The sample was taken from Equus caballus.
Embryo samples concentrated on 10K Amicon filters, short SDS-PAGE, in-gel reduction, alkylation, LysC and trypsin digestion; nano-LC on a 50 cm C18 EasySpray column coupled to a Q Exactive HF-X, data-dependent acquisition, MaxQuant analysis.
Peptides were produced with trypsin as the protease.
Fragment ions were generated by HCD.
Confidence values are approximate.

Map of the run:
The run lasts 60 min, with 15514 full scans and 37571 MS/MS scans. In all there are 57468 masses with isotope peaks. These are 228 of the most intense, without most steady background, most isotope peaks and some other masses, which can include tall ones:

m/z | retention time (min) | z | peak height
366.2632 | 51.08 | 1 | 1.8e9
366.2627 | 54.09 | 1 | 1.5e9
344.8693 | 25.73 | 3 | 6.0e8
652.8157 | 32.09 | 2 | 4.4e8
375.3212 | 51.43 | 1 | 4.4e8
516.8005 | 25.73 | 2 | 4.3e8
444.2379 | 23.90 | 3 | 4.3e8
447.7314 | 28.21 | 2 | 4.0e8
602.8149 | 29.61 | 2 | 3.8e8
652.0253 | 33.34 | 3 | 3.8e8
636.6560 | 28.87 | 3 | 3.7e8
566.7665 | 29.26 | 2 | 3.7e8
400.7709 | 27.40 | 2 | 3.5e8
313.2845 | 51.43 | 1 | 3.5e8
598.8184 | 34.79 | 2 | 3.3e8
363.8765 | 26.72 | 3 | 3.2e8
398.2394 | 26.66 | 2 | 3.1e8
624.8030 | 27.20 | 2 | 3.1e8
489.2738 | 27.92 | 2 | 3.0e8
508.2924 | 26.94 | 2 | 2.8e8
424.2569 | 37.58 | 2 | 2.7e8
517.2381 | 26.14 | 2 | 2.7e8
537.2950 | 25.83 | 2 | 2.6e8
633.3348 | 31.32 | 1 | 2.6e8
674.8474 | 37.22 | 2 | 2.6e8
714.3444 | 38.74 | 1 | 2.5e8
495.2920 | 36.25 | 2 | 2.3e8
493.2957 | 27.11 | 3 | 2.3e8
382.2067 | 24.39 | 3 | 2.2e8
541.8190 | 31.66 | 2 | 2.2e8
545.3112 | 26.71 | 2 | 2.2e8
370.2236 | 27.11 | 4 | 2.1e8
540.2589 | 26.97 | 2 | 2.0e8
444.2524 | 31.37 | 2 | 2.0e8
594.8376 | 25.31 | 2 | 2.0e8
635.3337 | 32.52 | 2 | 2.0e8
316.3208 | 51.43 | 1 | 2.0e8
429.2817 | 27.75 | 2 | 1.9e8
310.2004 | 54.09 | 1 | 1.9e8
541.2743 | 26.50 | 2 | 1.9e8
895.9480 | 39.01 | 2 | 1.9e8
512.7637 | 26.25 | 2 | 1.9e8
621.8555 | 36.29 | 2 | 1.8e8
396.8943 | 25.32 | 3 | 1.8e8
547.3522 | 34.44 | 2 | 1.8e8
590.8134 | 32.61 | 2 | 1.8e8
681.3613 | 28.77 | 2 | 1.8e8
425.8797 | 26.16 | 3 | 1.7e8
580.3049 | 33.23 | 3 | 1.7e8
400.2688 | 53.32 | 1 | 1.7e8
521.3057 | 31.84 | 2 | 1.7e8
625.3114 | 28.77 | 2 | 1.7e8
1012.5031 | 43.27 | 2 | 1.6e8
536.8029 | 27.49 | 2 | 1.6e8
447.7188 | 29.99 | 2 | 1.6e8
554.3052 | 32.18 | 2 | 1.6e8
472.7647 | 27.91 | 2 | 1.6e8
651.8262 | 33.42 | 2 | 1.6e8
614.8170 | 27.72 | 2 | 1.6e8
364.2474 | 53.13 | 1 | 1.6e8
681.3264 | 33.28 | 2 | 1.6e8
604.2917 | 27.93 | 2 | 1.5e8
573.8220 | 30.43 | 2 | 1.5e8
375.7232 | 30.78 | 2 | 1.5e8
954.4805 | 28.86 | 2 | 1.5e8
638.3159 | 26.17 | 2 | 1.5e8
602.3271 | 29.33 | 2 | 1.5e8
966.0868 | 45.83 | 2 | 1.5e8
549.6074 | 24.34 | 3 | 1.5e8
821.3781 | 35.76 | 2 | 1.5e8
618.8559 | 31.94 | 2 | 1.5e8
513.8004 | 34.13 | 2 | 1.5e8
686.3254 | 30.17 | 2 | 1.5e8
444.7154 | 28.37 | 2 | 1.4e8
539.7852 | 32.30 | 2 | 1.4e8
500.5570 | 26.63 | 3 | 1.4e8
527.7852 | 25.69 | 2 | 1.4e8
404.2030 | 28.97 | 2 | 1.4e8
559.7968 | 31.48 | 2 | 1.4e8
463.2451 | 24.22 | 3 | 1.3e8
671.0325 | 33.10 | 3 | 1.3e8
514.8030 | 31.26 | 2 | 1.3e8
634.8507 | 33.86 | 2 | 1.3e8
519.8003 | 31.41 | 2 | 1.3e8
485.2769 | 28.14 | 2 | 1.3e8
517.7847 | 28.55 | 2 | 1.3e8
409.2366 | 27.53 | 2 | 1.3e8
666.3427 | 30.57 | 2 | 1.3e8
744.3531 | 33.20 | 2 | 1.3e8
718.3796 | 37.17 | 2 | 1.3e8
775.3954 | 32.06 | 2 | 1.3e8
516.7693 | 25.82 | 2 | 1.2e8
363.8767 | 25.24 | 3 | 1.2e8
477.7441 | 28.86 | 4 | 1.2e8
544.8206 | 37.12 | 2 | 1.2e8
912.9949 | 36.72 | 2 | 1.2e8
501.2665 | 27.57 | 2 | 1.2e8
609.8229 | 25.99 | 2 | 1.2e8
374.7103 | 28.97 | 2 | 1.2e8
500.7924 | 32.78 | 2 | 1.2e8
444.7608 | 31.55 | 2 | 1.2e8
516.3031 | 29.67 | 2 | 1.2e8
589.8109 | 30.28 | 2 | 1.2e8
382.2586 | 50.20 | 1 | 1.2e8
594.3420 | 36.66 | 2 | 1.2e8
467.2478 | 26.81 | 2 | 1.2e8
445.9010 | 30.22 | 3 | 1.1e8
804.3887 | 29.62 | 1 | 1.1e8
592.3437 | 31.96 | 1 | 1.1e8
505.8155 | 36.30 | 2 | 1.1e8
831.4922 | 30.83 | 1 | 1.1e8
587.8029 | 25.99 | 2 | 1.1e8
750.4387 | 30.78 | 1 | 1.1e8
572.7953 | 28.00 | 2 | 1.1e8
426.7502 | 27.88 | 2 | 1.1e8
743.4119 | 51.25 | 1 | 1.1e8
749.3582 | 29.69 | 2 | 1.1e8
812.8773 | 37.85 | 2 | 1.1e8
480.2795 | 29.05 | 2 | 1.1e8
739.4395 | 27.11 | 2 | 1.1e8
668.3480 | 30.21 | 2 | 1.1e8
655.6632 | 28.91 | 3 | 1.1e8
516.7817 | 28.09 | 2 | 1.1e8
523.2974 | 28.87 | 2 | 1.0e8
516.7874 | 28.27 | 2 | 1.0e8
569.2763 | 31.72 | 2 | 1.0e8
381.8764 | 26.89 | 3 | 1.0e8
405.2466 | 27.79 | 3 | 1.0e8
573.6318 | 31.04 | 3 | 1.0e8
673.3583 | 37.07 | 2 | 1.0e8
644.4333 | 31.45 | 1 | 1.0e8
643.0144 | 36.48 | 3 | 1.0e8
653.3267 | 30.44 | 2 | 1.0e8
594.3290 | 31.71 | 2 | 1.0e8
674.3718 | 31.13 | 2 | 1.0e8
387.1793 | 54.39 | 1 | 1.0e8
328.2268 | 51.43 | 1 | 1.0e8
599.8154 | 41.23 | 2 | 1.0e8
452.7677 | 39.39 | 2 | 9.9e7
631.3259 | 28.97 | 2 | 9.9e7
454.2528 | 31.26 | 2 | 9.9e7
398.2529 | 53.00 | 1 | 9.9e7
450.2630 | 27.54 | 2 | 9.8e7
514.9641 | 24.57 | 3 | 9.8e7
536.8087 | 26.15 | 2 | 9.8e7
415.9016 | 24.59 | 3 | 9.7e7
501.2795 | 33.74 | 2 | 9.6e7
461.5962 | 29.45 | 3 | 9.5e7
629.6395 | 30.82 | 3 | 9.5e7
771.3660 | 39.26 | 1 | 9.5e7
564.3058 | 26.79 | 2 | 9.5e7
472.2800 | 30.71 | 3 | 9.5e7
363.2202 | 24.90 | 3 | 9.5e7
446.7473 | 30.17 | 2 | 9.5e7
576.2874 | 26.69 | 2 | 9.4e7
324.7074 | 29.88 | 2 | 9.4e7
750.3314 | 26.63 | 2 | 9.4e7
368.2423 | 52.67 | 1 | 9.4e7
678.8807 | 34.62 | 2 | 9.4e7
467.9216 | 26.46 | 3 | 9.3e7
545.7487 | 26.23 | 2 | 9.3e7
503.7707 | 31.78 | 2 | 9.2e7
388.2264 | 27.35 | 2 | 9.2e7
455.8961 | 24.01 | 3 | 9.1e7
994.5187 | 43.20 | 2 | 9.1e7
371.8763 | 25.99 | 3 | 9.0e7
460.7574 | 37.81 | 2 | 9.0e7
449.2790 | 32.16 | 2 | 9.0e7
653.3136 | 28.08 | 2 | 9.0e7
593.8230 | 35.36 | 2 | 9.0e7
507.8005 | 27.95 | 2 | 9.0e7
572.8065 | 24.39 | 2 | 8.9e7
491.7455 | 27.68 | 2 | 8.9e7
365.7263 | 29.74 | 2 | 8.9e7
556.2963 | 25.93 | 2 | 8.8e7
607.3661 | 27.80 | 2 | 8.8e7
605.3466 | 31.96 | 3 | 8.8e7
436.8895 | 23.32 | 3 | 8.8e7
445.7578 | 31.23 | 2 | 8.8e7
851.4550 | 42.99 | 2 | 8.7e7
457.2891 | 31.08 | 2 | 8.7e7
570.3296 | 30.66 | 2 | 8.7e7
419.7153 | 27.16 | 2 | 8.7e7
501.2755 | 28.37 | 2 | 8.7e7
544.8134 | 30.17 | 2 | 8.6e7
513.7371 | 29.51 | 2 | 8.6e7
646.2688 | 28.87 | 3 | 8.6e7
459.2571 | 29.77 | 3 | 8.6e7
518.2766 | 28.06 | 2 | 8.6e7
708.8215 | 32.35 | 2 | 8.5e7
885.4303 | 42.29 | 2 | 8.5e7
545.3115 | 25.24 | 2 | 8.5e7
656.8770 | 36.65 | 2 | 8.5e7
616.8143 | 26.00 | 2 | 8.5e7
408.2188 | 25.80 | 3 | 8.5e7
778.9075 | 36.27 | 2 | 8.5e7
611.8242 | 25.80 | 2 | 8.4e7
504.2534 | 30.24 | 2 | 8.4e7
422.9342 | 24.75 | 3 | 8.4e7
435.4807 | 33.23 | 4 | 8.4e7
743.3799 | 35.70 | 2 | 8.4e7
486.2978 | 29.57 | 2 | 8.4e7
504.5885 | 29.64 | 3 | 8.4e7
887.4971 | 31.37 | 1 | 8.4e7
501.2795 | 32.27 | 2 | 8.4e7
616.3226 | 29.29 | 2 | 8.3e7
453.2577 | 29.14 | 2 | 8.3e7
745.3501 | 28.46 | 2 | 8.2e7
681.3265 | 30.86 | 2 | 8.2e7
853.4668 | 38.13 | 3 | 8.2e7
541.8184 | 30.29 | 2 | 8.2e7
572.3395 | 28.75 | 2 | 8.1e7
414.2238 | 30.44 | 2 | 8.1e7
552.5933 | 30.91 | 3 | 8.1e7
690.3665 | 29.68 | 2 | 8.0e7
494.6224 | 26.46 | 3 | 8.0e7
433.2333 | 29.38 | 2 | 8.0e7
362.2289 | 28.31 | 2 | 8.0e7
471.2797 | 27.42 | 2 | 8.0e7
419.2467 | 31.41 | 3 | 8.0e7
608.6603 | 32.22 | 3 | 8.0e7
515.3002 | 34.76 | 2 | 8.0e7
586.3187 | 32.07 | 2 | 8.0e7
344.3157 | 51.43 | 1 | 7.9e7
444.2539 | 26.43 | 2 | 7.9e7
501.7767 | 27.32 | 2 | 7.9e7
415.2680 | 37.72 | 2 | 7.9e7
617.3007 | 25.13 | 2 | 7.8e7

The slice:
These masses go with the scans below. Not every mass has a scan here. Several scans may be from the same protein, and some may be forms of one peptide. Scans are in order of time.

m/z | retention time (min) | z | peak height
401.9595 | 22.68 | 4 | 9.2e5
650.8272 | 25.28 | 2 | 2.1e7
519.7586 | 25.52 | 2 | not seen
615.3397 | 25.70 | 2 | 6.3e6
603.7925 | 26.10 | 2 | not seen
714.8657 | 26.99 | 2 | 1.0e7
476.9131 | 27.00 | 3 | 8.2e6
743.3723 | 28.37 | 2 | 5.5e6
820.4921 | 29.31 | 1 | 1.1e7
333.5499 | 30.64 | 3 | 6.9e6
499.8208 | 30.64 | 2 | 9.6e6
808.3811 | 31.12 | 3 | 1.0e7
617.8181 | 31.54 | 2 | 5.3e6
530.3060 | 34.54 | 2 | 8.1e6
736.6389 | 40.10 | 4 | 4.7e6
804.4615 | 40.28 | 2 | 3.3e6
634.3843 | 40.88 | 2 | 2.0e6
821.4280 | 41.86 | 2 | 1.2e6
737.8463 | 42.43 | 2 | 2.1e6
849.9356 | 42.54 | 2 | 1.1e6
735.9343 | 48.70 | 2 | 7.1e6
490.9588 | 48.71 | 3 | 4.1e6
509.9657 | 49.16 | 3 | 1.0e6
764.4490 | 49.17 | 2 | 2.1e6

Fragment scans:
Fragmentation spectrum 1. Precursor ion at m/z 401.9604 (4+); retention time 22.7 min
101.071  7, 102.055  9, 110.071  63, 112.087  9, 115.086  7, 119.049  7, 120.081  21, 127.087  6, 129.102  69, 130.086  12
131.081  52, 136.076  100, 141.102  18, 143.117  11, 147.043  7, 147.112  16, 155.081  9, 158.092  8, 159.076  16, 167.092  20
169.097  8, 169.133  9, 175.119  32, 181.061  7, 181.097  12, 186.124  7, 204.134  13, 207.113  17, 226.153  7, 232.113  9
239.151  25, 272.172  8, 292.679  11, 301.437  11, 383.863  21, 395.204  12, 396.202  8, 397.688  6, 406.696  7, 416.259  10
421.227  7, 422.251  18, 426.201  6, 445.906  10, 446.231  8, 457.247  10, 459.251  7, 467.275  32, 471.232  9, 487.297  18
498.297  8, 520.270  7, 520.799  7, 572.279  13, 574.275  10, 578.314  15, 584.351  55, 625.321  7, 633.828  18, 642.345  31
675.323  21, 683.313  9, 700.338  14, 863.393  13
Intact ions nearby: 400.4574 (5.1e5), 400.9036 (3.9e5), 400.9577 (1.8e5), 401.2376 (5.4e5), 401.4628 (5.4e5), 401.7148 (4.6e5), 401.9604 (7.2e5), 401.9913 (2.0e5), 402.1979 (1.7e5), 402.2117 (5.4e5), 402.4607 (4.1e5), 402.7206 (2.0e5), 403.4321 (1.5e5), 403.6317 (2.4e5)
Call: SAYQDRD[+57.0215]KPAQIR
Confidence: 45%
Alternatives: SAYQDRDK[+57.0215]PAQIR (20%); SAYQD[+57.0215]RDKPAQIR (5%)
Explained peaks (first sequence): 101.071 Q immonium, 112.087 R-NH3 immonium, 131.081 a(2), 136.076 Y immonium, 158.092 y(1)-NH3, 159.076 b(2), 175.119 y(1), 292.679 y(5)^2+, 416.259 y(3), 487.297 y(4), 520.799 y(8)^2+, 572.279 int DRD[+57.0215]K, 578.314 y(9)^2+, 584.351 y(5), 633.828 y(10)-NH3^2+, 642.345 y(10)^2+

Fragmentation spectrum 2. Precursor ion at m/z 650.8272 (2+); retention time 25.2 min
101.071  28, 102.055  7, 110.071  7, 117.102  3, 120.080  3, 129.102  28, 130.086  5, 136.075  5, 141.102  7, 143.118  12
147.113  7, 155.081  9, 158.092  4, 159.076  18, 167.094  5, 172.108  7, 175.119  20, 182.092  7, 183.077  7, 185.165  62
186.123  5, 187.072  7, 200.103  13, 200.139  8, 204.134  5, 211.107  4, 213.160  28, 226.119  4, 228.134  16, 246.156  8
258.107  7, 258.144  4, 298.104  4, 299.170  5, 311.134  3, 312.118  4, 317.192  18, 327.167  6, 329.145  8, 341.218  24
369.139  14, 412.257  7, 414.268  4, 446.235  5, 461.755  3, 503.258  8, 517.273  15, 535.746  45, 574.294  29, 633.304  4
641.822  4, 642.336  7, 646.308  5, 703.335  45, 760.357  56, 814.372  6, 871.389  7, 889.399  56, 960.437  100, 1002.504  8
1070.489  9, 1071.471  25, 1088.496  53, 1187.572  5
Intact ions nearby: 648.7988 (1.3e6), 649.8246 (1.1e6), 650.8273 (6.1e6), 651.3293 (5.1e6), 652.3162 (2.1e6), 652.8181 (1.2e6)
Call: IVQAEGE[+57.0215]AEAAR
Confidence: 25%
Alternatives: IVQAEGEAE[+57.0215]AAR (25%); IVQAE[+57.0215]GEAEAAR (20%)
Explained peaks (first sequence): 101.071 Q immonium, 102.055 E immonium, 158.092 y(1)-NH3, 159.076 int EG-CO, 172.108 int QA-CO, 175.119 y(1), 185.165 a(2), 187.072 int EG, 200.103 int QA, 200.139 int VQ-CO, 213.160 b(2), 228.134 int VQ, 246.156 y(2), 258.107 int E[+57.0215]A, 299.170 int VQA, 311.134 int QAE-H2O, 317.192 y(3), 329.145 int QAE, 341.218 b(3), 412.257 b(4), 446.235 y(4), 517.273 y(5), 535.746 y(10)-H2O^2+, 641.822 parent-H2O^2+, 703.335 y(6), 760.357 y(7), 871.389 y(8)-H2O, 889.399 y(8), 960.437 y(9), 1070.489 y(10)-H2O, 1071.471 y(10)-NH3, 1088.496 y(10), 1187.572 y(11)

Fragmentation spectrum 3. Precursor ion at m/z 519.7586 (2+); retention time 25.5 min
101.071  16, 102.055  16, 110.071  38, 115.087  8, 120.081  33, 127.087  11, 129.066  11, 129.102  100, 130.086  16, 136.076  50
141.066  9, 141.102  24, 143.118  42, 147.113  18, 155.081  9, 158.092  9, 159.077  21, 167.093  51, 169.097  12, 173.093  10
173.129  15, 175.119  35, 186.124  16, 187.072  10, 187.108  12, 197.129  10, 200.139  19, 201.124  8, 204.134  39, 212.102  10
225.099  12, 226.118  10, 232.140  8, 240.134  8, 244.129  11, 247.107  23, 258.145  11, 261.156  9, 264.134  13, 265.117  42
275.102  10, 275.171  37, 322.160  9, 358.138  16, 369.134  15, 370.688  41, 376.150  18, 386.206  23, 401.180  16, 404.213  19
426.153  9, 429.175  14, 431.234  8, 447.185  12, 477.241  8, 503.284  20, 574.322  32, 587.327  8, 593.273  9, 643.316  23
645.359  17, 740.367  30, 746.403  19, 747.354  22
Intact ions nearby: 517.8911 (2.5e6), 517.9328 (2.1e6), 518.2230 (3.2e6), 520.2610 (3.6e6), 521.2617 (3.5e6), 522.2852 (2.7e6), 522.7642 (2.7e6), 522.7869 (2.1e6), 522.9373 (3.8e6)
Call: EYTAAVEAK[+57.0215]
Confidence: 40%
Alternatives: EYTAAVE[+57.0215]AK (25%)
Explained peaks (first sequence): 102.055 a(1), 136.076 Y immonium, 186.124 y(1)-H2O, 187.108 y(1)-NH3, 204.134 y(1), 226.118 int TAA-H2O, 244.129 int TAA, 258.145 y(2)-NH3, 265.117 a(2), 275.102 b(2)-H2O, 275.171 y(2), 376.150 b(3)-H2O, 386.206 y(3)-H2O, 404.213 y(3), 447.185 b(4)-H2O, 503.284 y(4), 574.322 y(5), 645.359 y(6), 746.403 y(7)

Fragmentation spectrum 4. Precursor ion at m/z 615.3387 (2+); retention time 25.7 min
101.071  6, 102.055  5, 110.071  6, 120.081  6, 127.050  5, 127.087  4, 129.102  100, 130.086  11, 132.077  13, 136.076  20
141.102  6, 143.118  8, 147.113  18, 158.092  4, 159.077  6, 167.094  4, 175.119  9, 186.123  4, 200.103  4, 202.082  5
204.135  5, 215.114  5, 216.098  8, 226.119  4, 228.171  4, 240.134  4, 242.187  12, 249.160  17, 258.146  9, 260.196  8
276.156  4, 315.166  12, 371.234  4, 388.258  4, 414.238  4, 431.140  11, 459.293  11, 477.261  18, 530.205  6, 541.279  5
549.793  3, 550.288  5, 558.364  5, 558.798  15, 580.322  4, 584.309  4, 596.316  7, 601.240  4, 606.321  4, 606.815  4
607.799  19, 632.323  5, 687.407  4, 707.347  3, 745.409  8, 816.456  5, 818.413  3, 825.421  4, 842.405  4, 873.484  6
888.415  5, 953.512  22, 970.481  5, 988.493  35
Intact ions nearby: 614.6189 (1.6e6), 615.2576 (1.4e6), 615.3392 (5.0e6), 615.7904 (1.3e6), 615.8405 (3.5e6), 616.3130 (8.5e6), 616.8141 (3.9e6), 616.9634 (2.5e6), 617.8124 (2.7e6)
Call: LKELQNEVEK
Confidence: 75%
Alternatives: none
Explained peaks: 101.071 Q immonium, 102.055 E immonium, 129.102 y(1)-H2O, 130.086 y(1)-NH3, 147.113 y(1), 242.187 b(2), 258.146 y(2)-H2O, 276.156 y(2), 371.234 b(3), 549.793 y(9)-H2O^2+, 550.288 y(9)-NH3^2+, 558.798 y(9)^2+, 970.481 y(8)-H2O, 988.493 y(8)

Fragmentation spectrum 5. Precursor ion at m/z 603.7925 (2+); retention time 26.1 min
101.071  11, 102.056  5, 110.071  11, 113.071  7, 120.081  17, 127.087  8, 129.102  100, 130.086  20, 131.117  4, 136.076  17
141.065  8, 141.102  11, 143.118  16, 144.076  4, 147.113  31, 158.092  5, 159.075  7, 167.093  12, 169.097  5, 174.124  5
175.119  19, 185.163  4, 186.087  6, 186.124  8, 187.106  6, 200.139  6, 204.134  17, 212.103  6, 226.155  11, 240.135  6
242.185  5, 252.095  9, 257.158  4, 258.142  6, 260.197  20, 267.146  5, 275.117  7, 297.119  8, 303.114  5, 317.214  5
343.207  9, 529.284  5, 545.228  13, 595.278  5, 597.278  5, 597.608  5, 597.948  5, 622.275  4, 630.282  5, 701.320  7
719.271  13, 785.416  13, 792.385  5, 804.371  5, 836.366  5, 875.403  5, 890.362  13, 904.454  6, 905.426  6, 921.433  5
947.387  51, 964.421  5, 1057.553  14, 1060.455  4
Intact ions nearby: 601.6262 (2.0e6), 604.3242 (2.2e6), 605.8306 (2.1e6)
Call: TGFHEM[+15.9949]VEIK
Confidence: 20%
Alternatives: [+57.0215]-TKQEC[+57.0215]QDLK (20%)
Explained peaks (first sequence): 102.056 E immonium, 110.071 H immonium, 120.081 F immonium, 129.102 y(1)-H2O, 130.086 y(1)-NH3, 141.065 b(2)-H2O, 147.113 y(1), 159.075 b(2), 242.185 y(2)-H2O, 260.197 y(2), 595.278 parent-NH3^2+, 719.271 b(6), 947.387 b(8), 1060.455 b(9)

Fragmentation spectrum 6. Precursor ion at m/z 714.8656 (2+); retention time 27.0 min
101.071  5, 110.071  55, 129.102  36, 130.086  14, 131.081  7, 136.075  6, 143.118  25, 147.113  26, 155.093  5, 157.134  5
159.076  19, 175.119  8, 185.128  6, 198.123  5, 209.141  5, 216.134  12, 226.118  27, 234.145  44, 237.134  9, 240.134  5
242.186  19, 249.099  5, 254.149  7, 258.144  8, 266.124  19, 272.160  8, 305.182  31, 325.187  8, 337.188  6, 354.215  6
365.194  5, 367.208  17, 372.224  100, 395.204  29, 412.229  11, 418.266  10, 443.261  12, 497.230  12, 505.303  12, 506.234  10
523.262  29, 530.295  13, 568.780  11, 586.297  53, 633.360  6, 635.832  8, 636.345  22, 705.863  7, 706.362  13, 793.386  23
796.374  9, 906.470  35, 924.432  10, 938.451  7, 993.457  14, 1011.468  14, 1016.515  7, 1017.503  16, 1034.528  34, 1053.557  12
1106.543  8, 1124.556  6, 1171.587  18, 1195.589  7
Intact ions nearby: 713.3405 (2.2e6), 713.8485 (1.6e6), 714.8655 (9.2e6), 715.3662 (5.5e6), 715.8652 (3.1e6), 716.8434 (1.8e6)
Call: SAVHQLC[+57.0215]QSLASK
Confidence: 99%
Alternatives: none
Explained peaks: 101.071 Q immonium, 110.071 H immonium, 129.102 y(1)-H2O, 130.086 y(1)-NH3, 131.081 a(2), 147.113 y(1), 157.134 int LA-CO, 159.076 b(2), 185.128 int LA, 209.141 int VH-CO, 216.134 y(2)-H2O, 234.145 y(2), 237.134 int VH, 240.134 b(3)-H2O, 254.149 int SLA-H2O, 258.144 b(3), 266.124 int HQ, 272.160 int SLA, 305.182 y(3), 365.194 int VHQ, 367.208 a(4), 395.204 b(4), 418.266 y(4), 497.230 b(9)-H2O^2+, 505.303 y(5), 506.234 b(9)^2+, 523.262 b(5), 586.297 y(10)^2+, 633.360 y(6), 635.832 y(11)^2+, 636.345 b(6), 705.863 parent-H2O^2+, 793.386 y(7), 796.374 b(7), 906.470 y(8), 924.432 b(8), 993.457 b(9)-H2O, 1011.468 b(9), 1016.515 y(9)-H2O, 1017.503 y(9)-NH3, 1034.528 y(9), 1106.543 b(10)-H2O, 1124.556 b(10), 1171.587 y(10), 1195.589 b(11)

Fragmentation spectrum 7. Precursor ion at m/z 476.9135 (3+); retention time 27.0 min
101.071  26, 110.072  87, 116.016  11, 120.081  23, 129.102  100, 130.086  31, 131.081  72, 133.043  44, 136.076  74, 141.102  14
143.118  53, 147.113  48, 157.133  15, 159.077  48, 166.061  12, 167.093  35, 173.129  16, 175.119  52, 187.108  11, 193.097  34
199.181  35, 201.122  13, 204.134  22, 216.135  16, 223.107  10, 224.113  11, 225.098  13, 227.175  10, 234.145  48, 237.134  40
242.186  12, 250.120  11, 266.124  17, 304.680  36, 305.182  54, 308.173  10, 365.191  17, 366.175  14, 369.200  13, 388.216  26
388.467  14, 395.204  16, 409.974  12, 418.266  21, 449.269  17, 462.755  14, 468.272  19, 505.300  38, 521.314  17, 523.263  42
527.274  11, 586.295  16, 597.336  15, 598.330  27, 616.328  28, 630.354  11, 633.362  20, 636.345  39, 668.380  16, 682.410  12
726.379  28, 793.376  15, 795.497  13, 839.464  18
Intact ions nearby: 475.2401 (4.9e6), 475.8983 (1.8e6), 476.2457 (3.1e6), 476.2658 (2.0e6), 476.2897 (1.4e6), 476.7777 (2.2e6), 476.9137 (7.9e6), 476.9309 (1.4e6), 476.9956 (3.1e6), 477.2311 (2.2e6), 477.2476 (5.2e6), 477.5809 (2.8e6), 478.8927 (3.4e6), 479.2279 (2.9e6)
Same neutral mass as scan 6, at another charge and at about the same time. Recurring here: that scan's b(6), y(1), y(2), y(3), y(4), y(5), y(6) and y(10)^2+.
Call: SAVHQLC[+57.0215]QSLASK
Confidence: 99%
Alternatives: none
Explained peaks: 101.071 Q immonium, 110.072 H immonium, 129.102 y(1)-H2O, 130.086 y(1)-NH3, 131.081 a(2), 133.043 C(cam) immonium, 147.113 y(1), 159.077 b(2), 201.122 y(4)-NH3^2+, 216.135 y(2)-H2O, 234.145 y(2), 305.182 y(3), 308.173 y(6)-H2O^2+, 365.191 int VHQ, 395.204 b(4), 418.266 y(4), 505.300 y(5), 523.263 b(5), 586.295 y(10)^2+, 616.328 y(6)-NH3, 633.362 y(6), 636.345 b(6)

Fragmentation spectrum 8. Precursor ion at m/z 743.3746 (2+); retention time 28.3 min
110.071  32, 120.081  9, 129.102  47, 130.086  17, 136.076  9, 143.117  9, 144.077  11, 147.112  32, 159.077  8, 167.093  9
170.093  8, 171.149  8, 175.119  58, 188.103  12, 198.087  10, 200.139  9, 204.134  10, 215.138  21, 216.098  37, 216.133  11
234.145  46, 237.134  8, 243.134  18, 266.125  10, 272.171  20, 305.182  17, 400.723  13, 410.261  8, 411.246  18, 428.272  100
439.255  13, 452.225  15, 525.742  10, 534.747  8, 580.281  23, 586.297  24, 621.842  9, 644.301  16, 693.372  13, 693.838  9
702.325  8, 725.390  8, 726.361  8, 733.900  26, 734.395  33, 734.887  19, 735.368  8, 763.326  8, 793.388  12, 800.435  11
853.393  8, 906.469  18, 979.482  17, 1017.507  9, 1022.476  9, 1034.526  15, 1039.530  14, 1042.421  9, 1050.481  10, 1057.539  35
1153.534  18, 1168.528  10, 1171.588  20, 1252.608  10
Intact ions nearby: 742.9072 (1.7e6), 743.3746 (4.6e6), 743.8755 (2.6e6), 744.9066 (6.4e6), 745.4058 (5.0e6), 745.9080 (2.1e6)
Relative to scan 7, the neutral mass is about 57.02 Da heavier. Recurring here: scan 7's y(1), y(2), y(3) and y(10)^2+. Moved by the same mass: scan 7's b(2) to 216.098, b(4) to 452.225, b(5) to 580.281, b(6) to 693.372.
Call: [+57.0215]-SAVHQLC[+57.0215]QSLASK
Confidence: 70%
Alternatives: none
Explained peaks: 110.071 H immonium, 129.102 y(1)-H2O, 130.086 y(1)-NH3, 147.112 y(1), 188.103 a(2), 198.087 b(2)-H2O, 216.098 b(2), 216.133 y(2)-H2O, 234.145 y(2), 305.182 y(3), 452.225 b(4), 525.742 b(9)-H2O^2+, 534.747 b(9)^2+, 580.281 b(5), 586.297 y(10)^2+, 693.372 b(6), 793.388 y(7), 853.393 b(7), 906.469 y(8), 1017.507 y(9)-NH3, 1034.526 y(9), 1050.481 b(9)-H2O, 1171.588 y(10), 1252.608 b(11)

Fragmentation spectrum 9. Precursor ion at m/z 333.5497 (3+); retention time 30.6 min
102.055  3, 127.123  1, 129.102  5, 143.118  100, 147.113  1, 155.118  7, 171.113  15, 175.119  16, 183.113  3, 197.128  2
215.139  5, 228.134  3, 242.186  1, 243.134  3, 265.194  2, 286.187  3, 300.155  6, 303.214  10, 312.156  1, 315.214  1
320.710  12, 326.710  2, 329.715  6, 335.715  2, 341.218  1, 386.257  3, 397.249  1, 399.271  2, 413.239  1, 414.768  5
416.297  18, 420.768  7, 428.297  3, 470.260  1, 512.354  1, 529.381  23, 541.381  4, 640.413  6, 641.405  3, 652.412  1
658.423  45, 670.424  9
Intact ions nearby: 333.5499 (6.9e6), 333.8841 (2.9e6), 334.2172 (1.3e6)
Call: QIVELIRK
Confidence: 98%
Alternatives: none
Explained peaks: 102.055 E immonium, 129.102 y(1)-H2O, 147.113 y(1), 265.194 y(4)^2+, 286.187 y(2)-NH3, 303.214 y(2), 320.710 y(5)-H2O^2+, 329.715 y(5)^2+, 341.218 b(3), 399.271 y(3)-NH3, 416.297 y(3), 470.260 b(4), 512.354 y(4)-NH3, 529.381 y(4), 640.413 y(5)-H2O, 658.423 y(5)

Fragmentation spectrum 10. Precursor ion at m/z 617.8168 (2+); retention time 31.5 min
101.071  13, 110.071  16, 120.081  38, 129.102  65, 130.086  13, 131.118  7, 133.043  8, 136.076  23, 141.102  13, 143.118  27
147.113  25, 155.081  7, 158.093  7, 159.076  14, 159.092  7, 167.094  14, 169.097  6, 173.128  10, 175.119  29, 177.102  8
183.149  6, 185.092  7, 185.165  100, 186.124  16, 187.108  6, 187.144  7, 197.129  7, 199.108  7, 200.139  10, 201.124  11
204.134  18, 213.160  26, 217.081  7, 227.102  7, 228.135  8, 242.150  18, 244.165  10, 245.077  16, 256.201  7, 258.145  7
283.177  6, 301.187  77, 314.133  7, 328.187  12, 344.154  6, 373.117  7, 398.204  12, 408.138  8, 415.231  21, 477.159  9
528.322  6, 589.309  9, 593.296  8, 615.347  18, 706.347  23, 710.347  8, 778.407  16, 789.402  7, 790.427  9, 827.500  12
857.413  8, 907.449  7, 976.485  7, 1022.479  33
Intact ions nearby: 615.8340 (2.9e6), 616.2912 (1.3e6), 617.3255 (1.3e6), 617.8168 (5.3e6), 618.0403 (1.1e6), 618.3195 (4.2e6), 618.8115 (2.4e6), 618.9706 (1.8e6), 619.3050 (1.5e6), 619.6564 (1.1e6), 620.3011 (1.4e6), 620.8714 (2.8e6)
Call: LVDEYSLNPGK
Confidence: 99%
Alternatives: none
Explained peaks: 129.102 y(1)-H2O, 130.086 y(1)-NH3, 136.076 Y immonium, 147.113 y(1), 155.081 int PG, 173.128 int SL-CO, 185.165 a(2), 186.124 y(2)-H2O, 187.108 y(2)-NH3, 200.139 int LN-CO, 201.124 int SL, 204.134 y(2), 213.160 b(2), 217.081 int DE-CO, 228.135 int LN, 245.077 int DE, 283.177 y(3)-H2O, 301.187 y(3), 328.187 b(3), 398.204 y(4)-NH3, 408.138 int DEY, 415.231 y(4), 615.347 y(6), 778.407 y(7), 907.449 y(8), 1022.479 y(9)

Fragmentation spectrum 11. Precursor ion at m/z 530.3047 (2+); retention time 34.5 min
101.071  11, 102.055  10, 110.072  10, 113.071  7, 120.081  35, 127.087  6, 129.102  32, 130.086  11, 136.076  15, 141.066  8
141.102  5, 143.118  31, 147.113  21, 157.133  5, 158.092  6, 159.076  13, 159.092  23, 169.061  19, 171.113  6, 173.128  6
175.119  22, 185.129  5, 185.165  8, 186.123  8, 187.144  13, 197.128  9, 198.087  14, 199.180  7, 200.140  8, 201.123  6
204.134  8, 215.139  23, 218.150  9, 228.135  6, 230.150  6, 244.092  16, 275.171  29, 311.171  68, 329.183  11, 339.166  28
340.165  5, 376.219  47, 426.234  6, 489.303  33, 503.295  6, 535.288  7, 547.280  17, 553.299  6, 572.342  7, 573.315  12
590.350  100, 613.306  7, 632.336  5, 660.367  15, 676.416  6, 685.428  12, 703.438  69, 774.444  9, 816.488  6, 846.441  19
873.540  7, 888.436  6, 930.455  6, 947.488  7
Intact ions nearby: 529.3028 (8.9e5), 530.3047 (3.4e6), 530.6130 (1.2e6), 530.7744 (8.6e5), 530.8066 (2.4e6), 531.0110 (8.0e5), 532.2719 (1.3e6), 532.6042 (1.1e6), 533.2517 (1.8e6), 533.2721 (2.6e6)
Call: EGGLLTLTGAK
Confidence: 99%
Alternatives: none
Explained peaks: 102.055 a(1), 129.102 y(1)-H2O, 130.086 y(1)-NH3, 143.118 int GL-CO, 147.113 y(1), 159.076 a(2), 169.061 b(2)-H2O, 171.113 int GL, 200.140 y(2)-H2O, 201.123 y(2)-NH3, 218.150 y(2), 228.135 int GGL, 244.092 b(3), 275.171 y(3), 339.166 b(4)-H2O, 376.219 y(4), 489.303 y(5), 553.299 b(6)-H2O, 572.342 y(6)-H2O, 590.350 y(6), 685.428 y(7)-H2O, 703.438 y(7), 873.540 y(9)
Another precursor seems to contribute: ITWLAETAR/2 at m/z 530.79, with 175.119 y(1), 215.139 b(2), 547.280 y(5), 660.367 y(6), 846.441 y(7), 947.488 y(8)

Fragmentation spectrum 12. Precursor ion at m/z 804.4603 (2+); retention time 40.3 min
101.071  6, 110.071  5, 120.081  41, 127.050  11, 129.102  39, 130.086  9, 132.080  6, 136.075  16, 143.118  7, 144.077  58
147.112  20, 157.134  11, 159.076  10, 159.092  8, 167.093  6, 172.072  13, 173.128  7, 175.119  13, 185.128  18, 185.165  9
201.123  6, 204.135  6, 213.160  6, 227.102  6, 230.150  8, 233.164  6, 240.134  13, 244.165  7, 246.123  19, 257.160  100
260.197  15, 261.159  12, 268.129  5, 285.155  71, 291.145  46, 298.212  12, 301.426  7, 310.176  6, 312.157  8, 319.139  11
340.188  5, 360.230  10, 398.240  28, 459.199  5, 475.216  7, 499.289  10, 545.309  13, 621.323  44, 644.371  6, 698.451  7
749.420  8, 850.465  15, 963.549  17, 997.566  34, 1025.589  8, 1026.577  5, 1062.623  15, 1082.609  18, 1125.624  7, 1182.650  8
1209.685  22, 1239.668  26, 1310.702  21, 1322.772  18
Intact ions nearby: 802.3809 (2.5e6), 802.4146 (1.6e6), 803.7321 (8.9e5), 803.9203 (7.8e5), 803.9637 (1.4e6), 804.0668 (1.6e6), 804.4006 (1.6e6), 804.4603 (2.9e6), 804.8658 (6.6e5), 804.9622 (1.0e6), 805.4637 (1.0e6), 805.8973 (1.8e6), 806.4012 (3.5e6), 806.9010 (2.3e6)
Call: ALIAGGGAPE[+57.0215]IELALR
Confidence: 20%
Alternatives: ALIAGGGAPEIE[+57.0215]LALR (20%)
Explained peaks (first sequence): 157.134 a(2), 175.119 y(1), 185.128 b(2), 298.212 b(3), 499.289 y(8)^2+, 997.566 y(8), 1125.624 y(10), 1182.650 y(11), 1239.668 y(12), 1310.702 y(13)

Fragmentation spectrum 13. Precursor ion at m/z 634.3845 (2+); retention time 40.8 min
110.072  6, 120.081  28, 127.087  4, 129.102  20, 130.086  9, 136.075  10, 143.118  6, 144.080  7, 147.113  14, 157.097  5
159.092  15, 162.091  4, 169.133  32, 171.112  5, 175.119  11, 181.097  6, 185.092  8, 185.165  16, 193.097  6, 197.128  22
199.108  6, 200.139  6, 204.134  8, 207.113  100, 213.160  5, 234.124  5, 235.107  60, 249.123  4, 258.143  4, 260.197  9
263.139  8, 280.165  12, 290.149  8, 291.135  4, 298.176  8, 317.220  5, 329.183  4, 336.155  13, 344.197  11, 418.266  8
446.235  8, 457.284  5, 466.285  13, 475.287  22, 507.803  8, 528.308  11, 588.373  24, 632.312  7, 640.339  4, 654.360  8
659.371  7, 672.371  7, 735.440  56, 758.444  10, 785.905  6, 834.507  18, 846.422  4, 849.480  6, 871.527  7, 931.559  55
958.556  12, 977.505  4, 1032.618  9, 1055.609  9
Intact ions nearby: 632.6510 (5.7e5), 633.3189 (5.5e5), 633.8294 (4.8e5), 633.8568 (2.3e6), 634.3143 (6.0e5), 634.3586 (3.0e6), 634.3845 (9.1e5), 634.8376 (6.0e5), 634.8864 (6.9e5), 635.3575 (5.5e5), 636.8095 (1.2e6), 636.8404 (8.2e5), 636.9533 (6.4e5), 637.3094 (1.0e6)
Call: VLPSIVNE[+57.0215]VLK
Confidence: 35%
Alternatives: none
Explained peaks: 129.102 y(1)-H2O, 130.086 y(1)-NH3, 147.113 y(1), 185.165 a(2), 213.160 b(2), 260.197 y(2), 528.308 y(9)^2+, 659.371 y(5), 758.444 y(6), 871.527 y(7), 958.556 y(8), 1055.609 y(9)

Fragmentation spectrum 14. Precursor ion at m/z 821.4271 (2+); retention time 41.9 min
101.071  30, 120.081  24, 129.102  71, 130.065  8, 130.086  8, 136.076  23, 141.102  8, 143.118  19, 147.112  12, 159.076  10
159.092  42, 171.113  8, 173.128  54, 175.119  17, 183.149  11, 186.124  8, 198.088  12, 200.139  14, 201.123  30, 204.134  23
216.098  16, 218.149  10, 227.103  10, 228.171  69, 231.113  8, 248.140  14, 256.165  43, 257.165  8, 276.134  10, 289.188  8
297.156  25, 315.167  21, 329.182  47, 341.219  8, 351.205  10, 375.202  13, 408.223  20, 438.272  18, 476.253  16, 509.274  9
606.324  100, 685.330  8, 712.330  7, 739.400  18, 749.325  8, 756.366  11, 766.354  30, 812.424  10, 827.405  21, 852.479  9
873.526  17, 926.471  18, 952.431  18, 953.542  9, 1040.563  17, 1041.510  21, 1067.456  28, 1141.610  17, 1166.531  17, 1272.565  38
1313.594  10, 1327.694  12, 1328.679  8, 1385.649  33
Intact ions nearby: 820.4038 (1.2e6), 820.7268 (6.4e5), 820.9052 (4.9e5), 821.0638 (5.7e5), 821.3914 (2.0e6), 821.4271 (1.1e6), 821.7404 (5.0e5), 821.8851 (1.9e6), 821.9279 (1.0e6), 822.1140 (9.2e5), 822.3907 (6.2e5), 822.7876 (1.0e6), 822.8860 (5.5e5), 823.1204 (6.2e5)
Call: QSVWTSTISSYLAAK
Confidence: 99%
Alternatives: none
Explained peaks: 101.071 a(1), 129.102 y(1)-H2O, 130.086 y(1)-NH3, 136.076 Y immonium, 147.112 y(1), 159.092 W immonium, 198.088 b(2)-H2O, 200.139 y(2)-H2O, 201.123 y(2)-NH3, 216.098 b(2), 218.149 y(2), 256.165 int LAA, 289.188 y(3), 297.156 b(3)-H2O, 315.167 b(3), 739.400 y(7), 812.424 parent-H2O^2+, 852.479 y(8), 953.542 y(9), 1040.563 y(10), 1141.610 y(11), 1327.694 y(12)

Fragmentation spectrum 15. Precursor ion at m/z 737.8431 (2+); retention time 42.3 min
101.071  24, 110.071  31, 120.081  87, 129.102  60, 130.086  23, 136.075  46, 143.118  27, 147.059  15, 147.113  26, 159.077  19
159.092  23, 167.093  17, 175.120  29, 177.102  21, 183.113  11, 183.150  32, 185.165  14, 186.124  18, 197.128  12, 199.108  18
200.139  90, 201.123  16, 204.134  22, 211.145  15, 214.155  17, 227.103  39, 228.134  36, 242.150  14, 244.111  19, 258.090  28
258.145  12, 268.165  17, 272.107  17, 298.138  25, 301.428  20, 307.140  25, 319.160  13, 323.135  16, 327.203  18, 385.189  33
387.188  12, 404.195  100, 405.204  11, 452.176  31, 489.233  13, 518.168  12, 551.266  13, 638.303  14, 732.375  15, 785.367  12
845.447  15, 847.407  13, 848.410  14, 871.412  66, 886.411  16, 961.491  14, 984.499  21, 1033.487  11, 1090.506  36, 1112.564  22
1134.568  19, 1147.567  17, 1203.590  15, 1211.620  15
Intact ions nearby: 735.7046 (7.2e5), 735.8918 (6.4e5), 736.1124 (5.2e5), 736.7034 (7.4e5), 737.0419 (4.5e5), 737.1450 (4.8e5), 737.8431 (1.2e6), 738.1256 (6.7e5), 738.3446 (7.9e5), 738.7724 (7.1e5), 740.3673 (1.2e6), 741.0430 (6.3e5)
Call: [+43.0058]-MPLGFTFSFPC[+57.0215]K
Confidence: 85%
Alternatives: none
Explained peaks: 120.081 F immonium, 129.102 y(1)-H2O, 130.086 y(1)-NH3, 147.059 a(1), 147.113 y(1), 244.111 a(2), 268.165 int PLG, 272.107 b(2), 307.140 y(2), 385.189 b(3), 404.195 y(3), 551.266 y(4), 638.303 y(5), 785.367 y(6), 886.411 y(7), 1033.487 y(8), 1090.506 y(9), 1203.590 y(10)

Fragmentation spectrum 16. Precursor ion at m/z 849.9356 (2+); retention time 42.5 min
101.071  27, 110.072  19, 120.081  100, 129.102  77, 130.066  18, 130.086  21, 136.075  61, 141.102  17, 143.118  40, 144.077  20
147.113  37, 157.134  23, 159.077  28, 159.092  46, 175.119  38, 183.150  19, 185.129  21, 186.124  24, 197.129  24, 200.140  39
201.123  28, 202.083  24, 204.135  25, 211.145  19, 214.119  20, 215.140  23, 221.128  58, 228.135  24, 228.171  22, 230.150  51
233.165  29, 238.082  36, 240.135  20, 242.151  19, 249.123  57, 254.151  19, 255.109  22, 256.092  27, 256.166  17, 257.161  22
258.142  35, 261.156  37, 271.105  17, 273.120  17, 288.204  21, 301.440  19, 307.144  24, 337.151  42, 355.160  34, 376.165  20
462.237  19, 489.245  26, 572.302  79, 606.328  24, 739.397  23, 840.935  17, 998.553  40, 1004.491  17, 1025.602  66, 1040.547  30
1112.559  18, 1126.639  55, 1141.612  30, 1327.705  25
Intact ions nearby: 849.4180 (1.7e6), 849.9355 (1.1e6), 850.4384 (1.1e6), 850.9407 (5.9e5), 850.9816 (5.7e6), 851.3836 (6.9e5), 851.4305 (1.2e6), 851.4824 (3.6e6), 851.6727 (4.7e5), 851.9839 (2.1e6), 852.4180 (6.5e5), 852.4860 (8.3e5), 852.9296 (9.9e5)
Call: [+57.0215]-QSVWTSTISSYLAAK
Confidence: 35%
Alternatives: none
Explained peaks: 101.071 Q immonium, 129.102 y(1)-H2O, 130.086 y(1)-NH3, 136.075 Y immonium, 147.113 y(1), 159.092 W immonium, 200.140 y(2)-H2O, 201.123 y(2)-NH3, 255.109 b(2)-H2O, 256.092 b(2)-NH3, 256.166 int LAA, 273.120 b(2), 355.160 b(3)-NH3, 739.397 y(7), 840.935 parent-H2O^2+, 1040.547 y(10), 1141.612 y(11), 1327.705 y(12)

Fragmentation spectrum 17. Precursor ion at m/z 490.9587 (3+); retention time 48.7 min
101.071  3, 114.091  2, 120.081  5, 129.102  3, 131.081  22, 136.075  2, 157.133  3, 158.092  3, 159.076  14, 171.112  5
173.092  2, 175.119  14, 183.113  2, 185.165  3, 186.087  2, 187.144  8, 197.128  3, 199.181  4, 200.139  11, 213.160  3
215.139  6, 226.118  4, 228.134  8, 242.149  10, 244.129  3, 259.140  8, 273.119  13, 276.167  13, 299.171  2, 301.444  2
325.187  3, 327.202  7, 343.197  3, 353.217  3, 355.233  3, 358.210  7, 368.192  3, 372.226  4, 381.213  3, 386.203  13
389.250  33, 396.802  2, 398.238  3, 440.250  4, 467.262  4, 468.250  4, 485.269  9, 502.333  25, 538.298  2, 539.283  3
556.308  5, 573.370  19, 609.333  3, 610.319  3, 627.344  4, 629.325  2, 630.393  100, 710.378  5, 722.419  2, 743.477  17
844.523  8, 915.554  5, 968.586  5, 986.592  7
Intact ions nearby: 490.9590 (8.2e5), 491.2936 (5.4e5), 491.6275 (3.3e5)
Call: SANLVAATLGAILTR
Confidence: 99%
Alternatives: none
Explained peaks: 131.081 a(2), 158.092 y(1)-NH3, 159.076 b(2), 171.112 int VA, 173.092 int AT, 175.119 y(1), 185.165 int LV-CO, 186.087 int AN, 187.144 int TL-CO, 197.128 int TL-H2O, 200.139 int NL-CO, 213.160 int LV, 215.139 int TL, 226.118 int AAT-H2O, 228.134 int NL, 242.149 int VAA, 244.129 int AAT, 259.140 y(2)-NH3, 273.119 b(3), 276.167 y(2), 299.171 int ANL, 327.202 int NLV, 343.197 int VAAT, 355.233 int LVAA, 358.210 a(4), 368.192 b(4)-H2O, 372.226 y(3)-NH3, 386.203 b(4), 389.250 y(3), 398.238 int ANLV, 467.262 b(5)-H2O, 485.269 b(5), 502.333 y(4), 538.298 b(6)-H2O, 539.283 b(6)-NH3, 556.308 b(6), 573.370 y(5), 609.333 b(7)-H2O, 610.319 b(7)-NH3, 627.344 b(7), 630.393 y(6), 710.378 b(8)-H2O, 743.477 y(7), 844.523 y(8), 915.554 y(9), 968.586 y(10)-H2O, 986.592 y(10)

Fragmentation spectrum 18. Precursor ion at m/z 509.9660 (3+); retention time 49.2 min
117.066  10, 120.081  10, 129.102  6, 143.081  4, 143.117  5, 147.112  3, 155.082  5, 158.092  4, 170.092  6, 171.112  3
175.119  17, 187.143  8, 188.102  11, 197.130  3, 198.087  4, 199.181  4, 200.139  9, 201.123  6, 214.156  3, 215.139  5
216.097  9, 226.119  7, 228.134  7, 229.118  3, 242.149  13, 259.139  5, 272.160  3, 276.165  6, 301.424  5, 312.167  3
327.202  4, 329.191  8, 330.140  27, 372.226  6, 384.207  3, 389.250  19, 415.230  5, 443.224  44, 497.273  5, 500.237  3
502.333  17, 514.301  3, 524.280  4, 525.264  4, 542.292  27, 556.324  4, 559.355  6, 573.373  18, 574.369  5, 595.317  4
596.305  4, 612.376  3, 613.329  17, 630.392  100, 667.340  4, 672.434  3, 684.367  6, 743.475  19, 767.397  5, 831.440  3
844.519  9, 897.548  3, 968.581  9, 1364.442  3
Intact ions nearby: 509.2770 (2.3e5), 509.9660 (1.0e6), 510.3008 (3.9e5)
Compared with scan 17, this peptide measures about 57.02 Da heavier. The peaks in common include that scan's y(1), y(2), y(3), y(4), y(5), y(6), y(7) and y(8). Shifted by that mass: scan 17's b(2) to 216.097, b(3) to 330.140, b(4) to 443.224, b(5) to 542.292, b(6) to 613.329.
Call: [+57.0215]-SANLVAATLGAILTR
Confidence: 75%
Alternatives: none
Explained peaks: 117.066 a(1), 143.081 int AA, 143.117 int VA-CO, 158.092 y(1)-NH3, 171.112 int VA, 175.119 y(1), 187.143 int TL-CO, 188.102 a(2), 197.130 int TL-H2O, 198.087 b(2)-H2O, 200.139 int NL-CO, 215.139 int TL, 216.097 b(2), 228.134 int NL, 242.149 int VAA, 259.139 y(2)-NH3, 272.160 int TLG, 276.165 y(2), 327.202 int NLV, 330.140 b(3), 372.226 y(3)-NH3, 389.250 y(3), 415.230 a(4), 443.224 b(4), 502.333 y(4), 514.301 a(5), 524.280 b(5)-H2O, 525.264 b(5)-NH3, 542.292 b(5), 573.373 y(5), 595.317 b(6)-H2O, 596.305 b(6)-NH3, 612.376 y(6)-H2O, 613.329 b(6), 630.392 y(6), 667.340 b(7)-NH3, 684.367 b(7), 743.475 y(7), 767.397 b(8)-H2O, 844.519 y(8), 897.548 y(9)-H2O, 968.581 y(10)-H2O

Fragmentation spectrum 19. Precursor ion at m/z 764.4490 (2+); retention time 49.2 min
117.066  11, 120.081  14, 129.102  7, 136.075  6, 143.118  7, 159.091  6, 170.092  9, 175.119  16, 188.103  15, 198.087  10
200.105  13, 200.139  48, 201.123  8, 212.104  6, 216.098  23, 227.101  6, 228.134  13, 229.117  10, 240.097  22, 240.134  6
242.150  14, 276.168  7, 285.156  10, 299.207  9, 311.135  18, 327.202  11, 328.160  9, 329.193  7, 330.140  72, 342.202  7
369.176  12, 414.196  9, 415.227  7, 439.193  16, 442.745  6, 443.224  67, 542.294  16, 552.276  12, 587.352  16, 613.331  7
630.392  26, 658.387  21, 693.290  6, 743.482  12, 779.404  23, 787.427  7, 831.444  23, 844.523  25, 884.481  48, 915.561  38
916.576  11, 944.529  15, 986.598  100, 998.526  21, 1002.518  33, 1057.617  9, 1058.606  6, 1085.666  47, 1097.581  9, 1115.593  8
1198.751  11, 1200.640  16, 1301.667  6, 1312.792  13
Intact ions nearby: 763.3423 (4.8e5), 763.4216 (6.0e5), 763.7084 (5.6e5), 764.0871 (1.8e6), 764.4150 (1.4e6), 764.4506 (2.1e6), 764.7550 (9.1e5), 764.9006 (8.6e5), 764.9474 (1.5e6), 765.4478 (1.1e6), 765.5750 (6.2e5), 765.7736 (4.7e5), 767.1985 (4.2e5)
Relative to scan 17, the neutral mass is about 57.03 Da heavier. Recurring here: scan 17's y(1), y(2), y(6), y(7), y(8), y(9) and y(10). Moved by the same mass: that scan's b(3) to 330.140, b(4) to 443.224, b(5) to 542.294, b(6) to 613.331.
Call: [+57.0215]-SANLVAATLGAILTR
Confidence: 75%
Alternatives: none
Explained peaks: 117.066 a(1), 175.119 y(1), 188.103 a(2), 198.087 b(2)-H2O, 200.139 int NL-CO, 216.098 b(2), 228.134 int NL, 242.150 int VAA, 276.168 y(2), 327.202 int NLV, 330.140 b(3), 415.227 a(4), 443.224 b(4), 542.294 b(5), 613.331 b(6), 630.392 y(6), 743.482 y(7), 844.523 y(8), 915.561 y(9), 986.598 y(10), 1085.666 y(11), 1198.751 y(12), 1312.792 y(13)

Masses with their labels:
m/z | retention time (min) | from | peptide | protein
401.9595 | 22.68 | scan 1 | SAYQDRD[+57.0215]KPAQIR (only a guess) | CCT4, if the peptide is right
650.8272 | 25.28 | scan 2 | IVQAEGE[+57.0215]AEAAR (only a guess) | PHB2, if the peptide is right
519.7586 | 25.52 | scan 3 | EYTAAVEAK[+57.0215] (only a guess) | PHB2, if the peptide is right
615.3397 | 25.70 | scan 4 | LKELQNEVEK (uncertain) | -
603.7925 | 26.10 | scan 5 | TGFHEM[+15.9949]VEIK (only a guess) | -
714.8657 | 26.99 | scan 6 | SAVHQLC[+57.0215]QSLASK | QDPR
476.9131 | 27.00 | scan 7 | SAVHQLC[+57.0215]QSLASK | QDPR
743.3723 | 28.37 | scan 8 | [+57.0215]-SAVHQLC[+57.0215]QSLASK (uncertain) | QDPR, if the peptide is right
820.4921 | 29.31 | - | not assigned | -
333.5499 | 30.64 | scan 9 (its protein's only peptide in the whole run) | QIVELIRK | DCLRE1B (rests on one peptide)
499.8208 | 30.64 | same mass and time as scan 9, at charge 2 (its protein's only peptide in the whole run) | QIVELIRK | DCLRE1B (rests on one peptide)
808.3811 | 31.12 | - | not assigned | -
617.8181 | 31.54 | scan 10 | LVDEYSLNPGK | HK1
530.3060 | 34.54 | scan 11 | EGGLLTLTGAK | QDPR
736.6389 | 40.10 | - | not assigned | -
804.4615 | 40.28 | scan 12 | ALIAGGGAPE[+57.0215]IELALR (only a guess) | CCT4, if the peptide is right
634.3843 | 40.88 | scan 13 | VLPSIVNE[+57.0215]VLK (only a guess) | PHB2, if the peptide is right
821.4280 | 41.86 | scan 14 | QSVWTSTISSYLAAK | QDPR
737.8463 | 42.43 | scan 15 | [+43.0058]-MPLGFTFSFPC[+57.0215]K | HK1
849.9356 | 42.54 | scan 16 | [+57.0215]-QSVWTSTISSYLAAK (only a guess) | QDPR, if the peptide is right
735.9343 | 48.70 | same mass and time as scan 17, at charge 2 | SANLVAATLGAILTR | HK1
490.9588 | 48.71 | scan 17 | SANLVAATLGAILTR | HK1
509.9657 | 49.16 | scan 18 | [+57.0215]-SANLVAATLGAILTR (uncertain) | HK1, if the peptide is right
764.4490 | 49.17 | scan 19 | [+57.0215]-SANLVAATLGAILTR (uncertain) | HK1, if the peptide is right

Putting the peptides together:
- Scans 6, 7, 11 and 14: 3 peptides of Dihydropteridine reductase (QDPR, F7DL71). These scans cover residues 108-122, 126-136 and 153-165 of its 214 residues. Scans 8 and 16 may belong here too.
- Scans 10, 15 and 17: 3 peptides of hexokinase (HK1, A0A5F5PLX4). These scans cover residues 403-417, 617-628 and 749-759 of its 936 residues. Scans 18 and 19 may belong here too.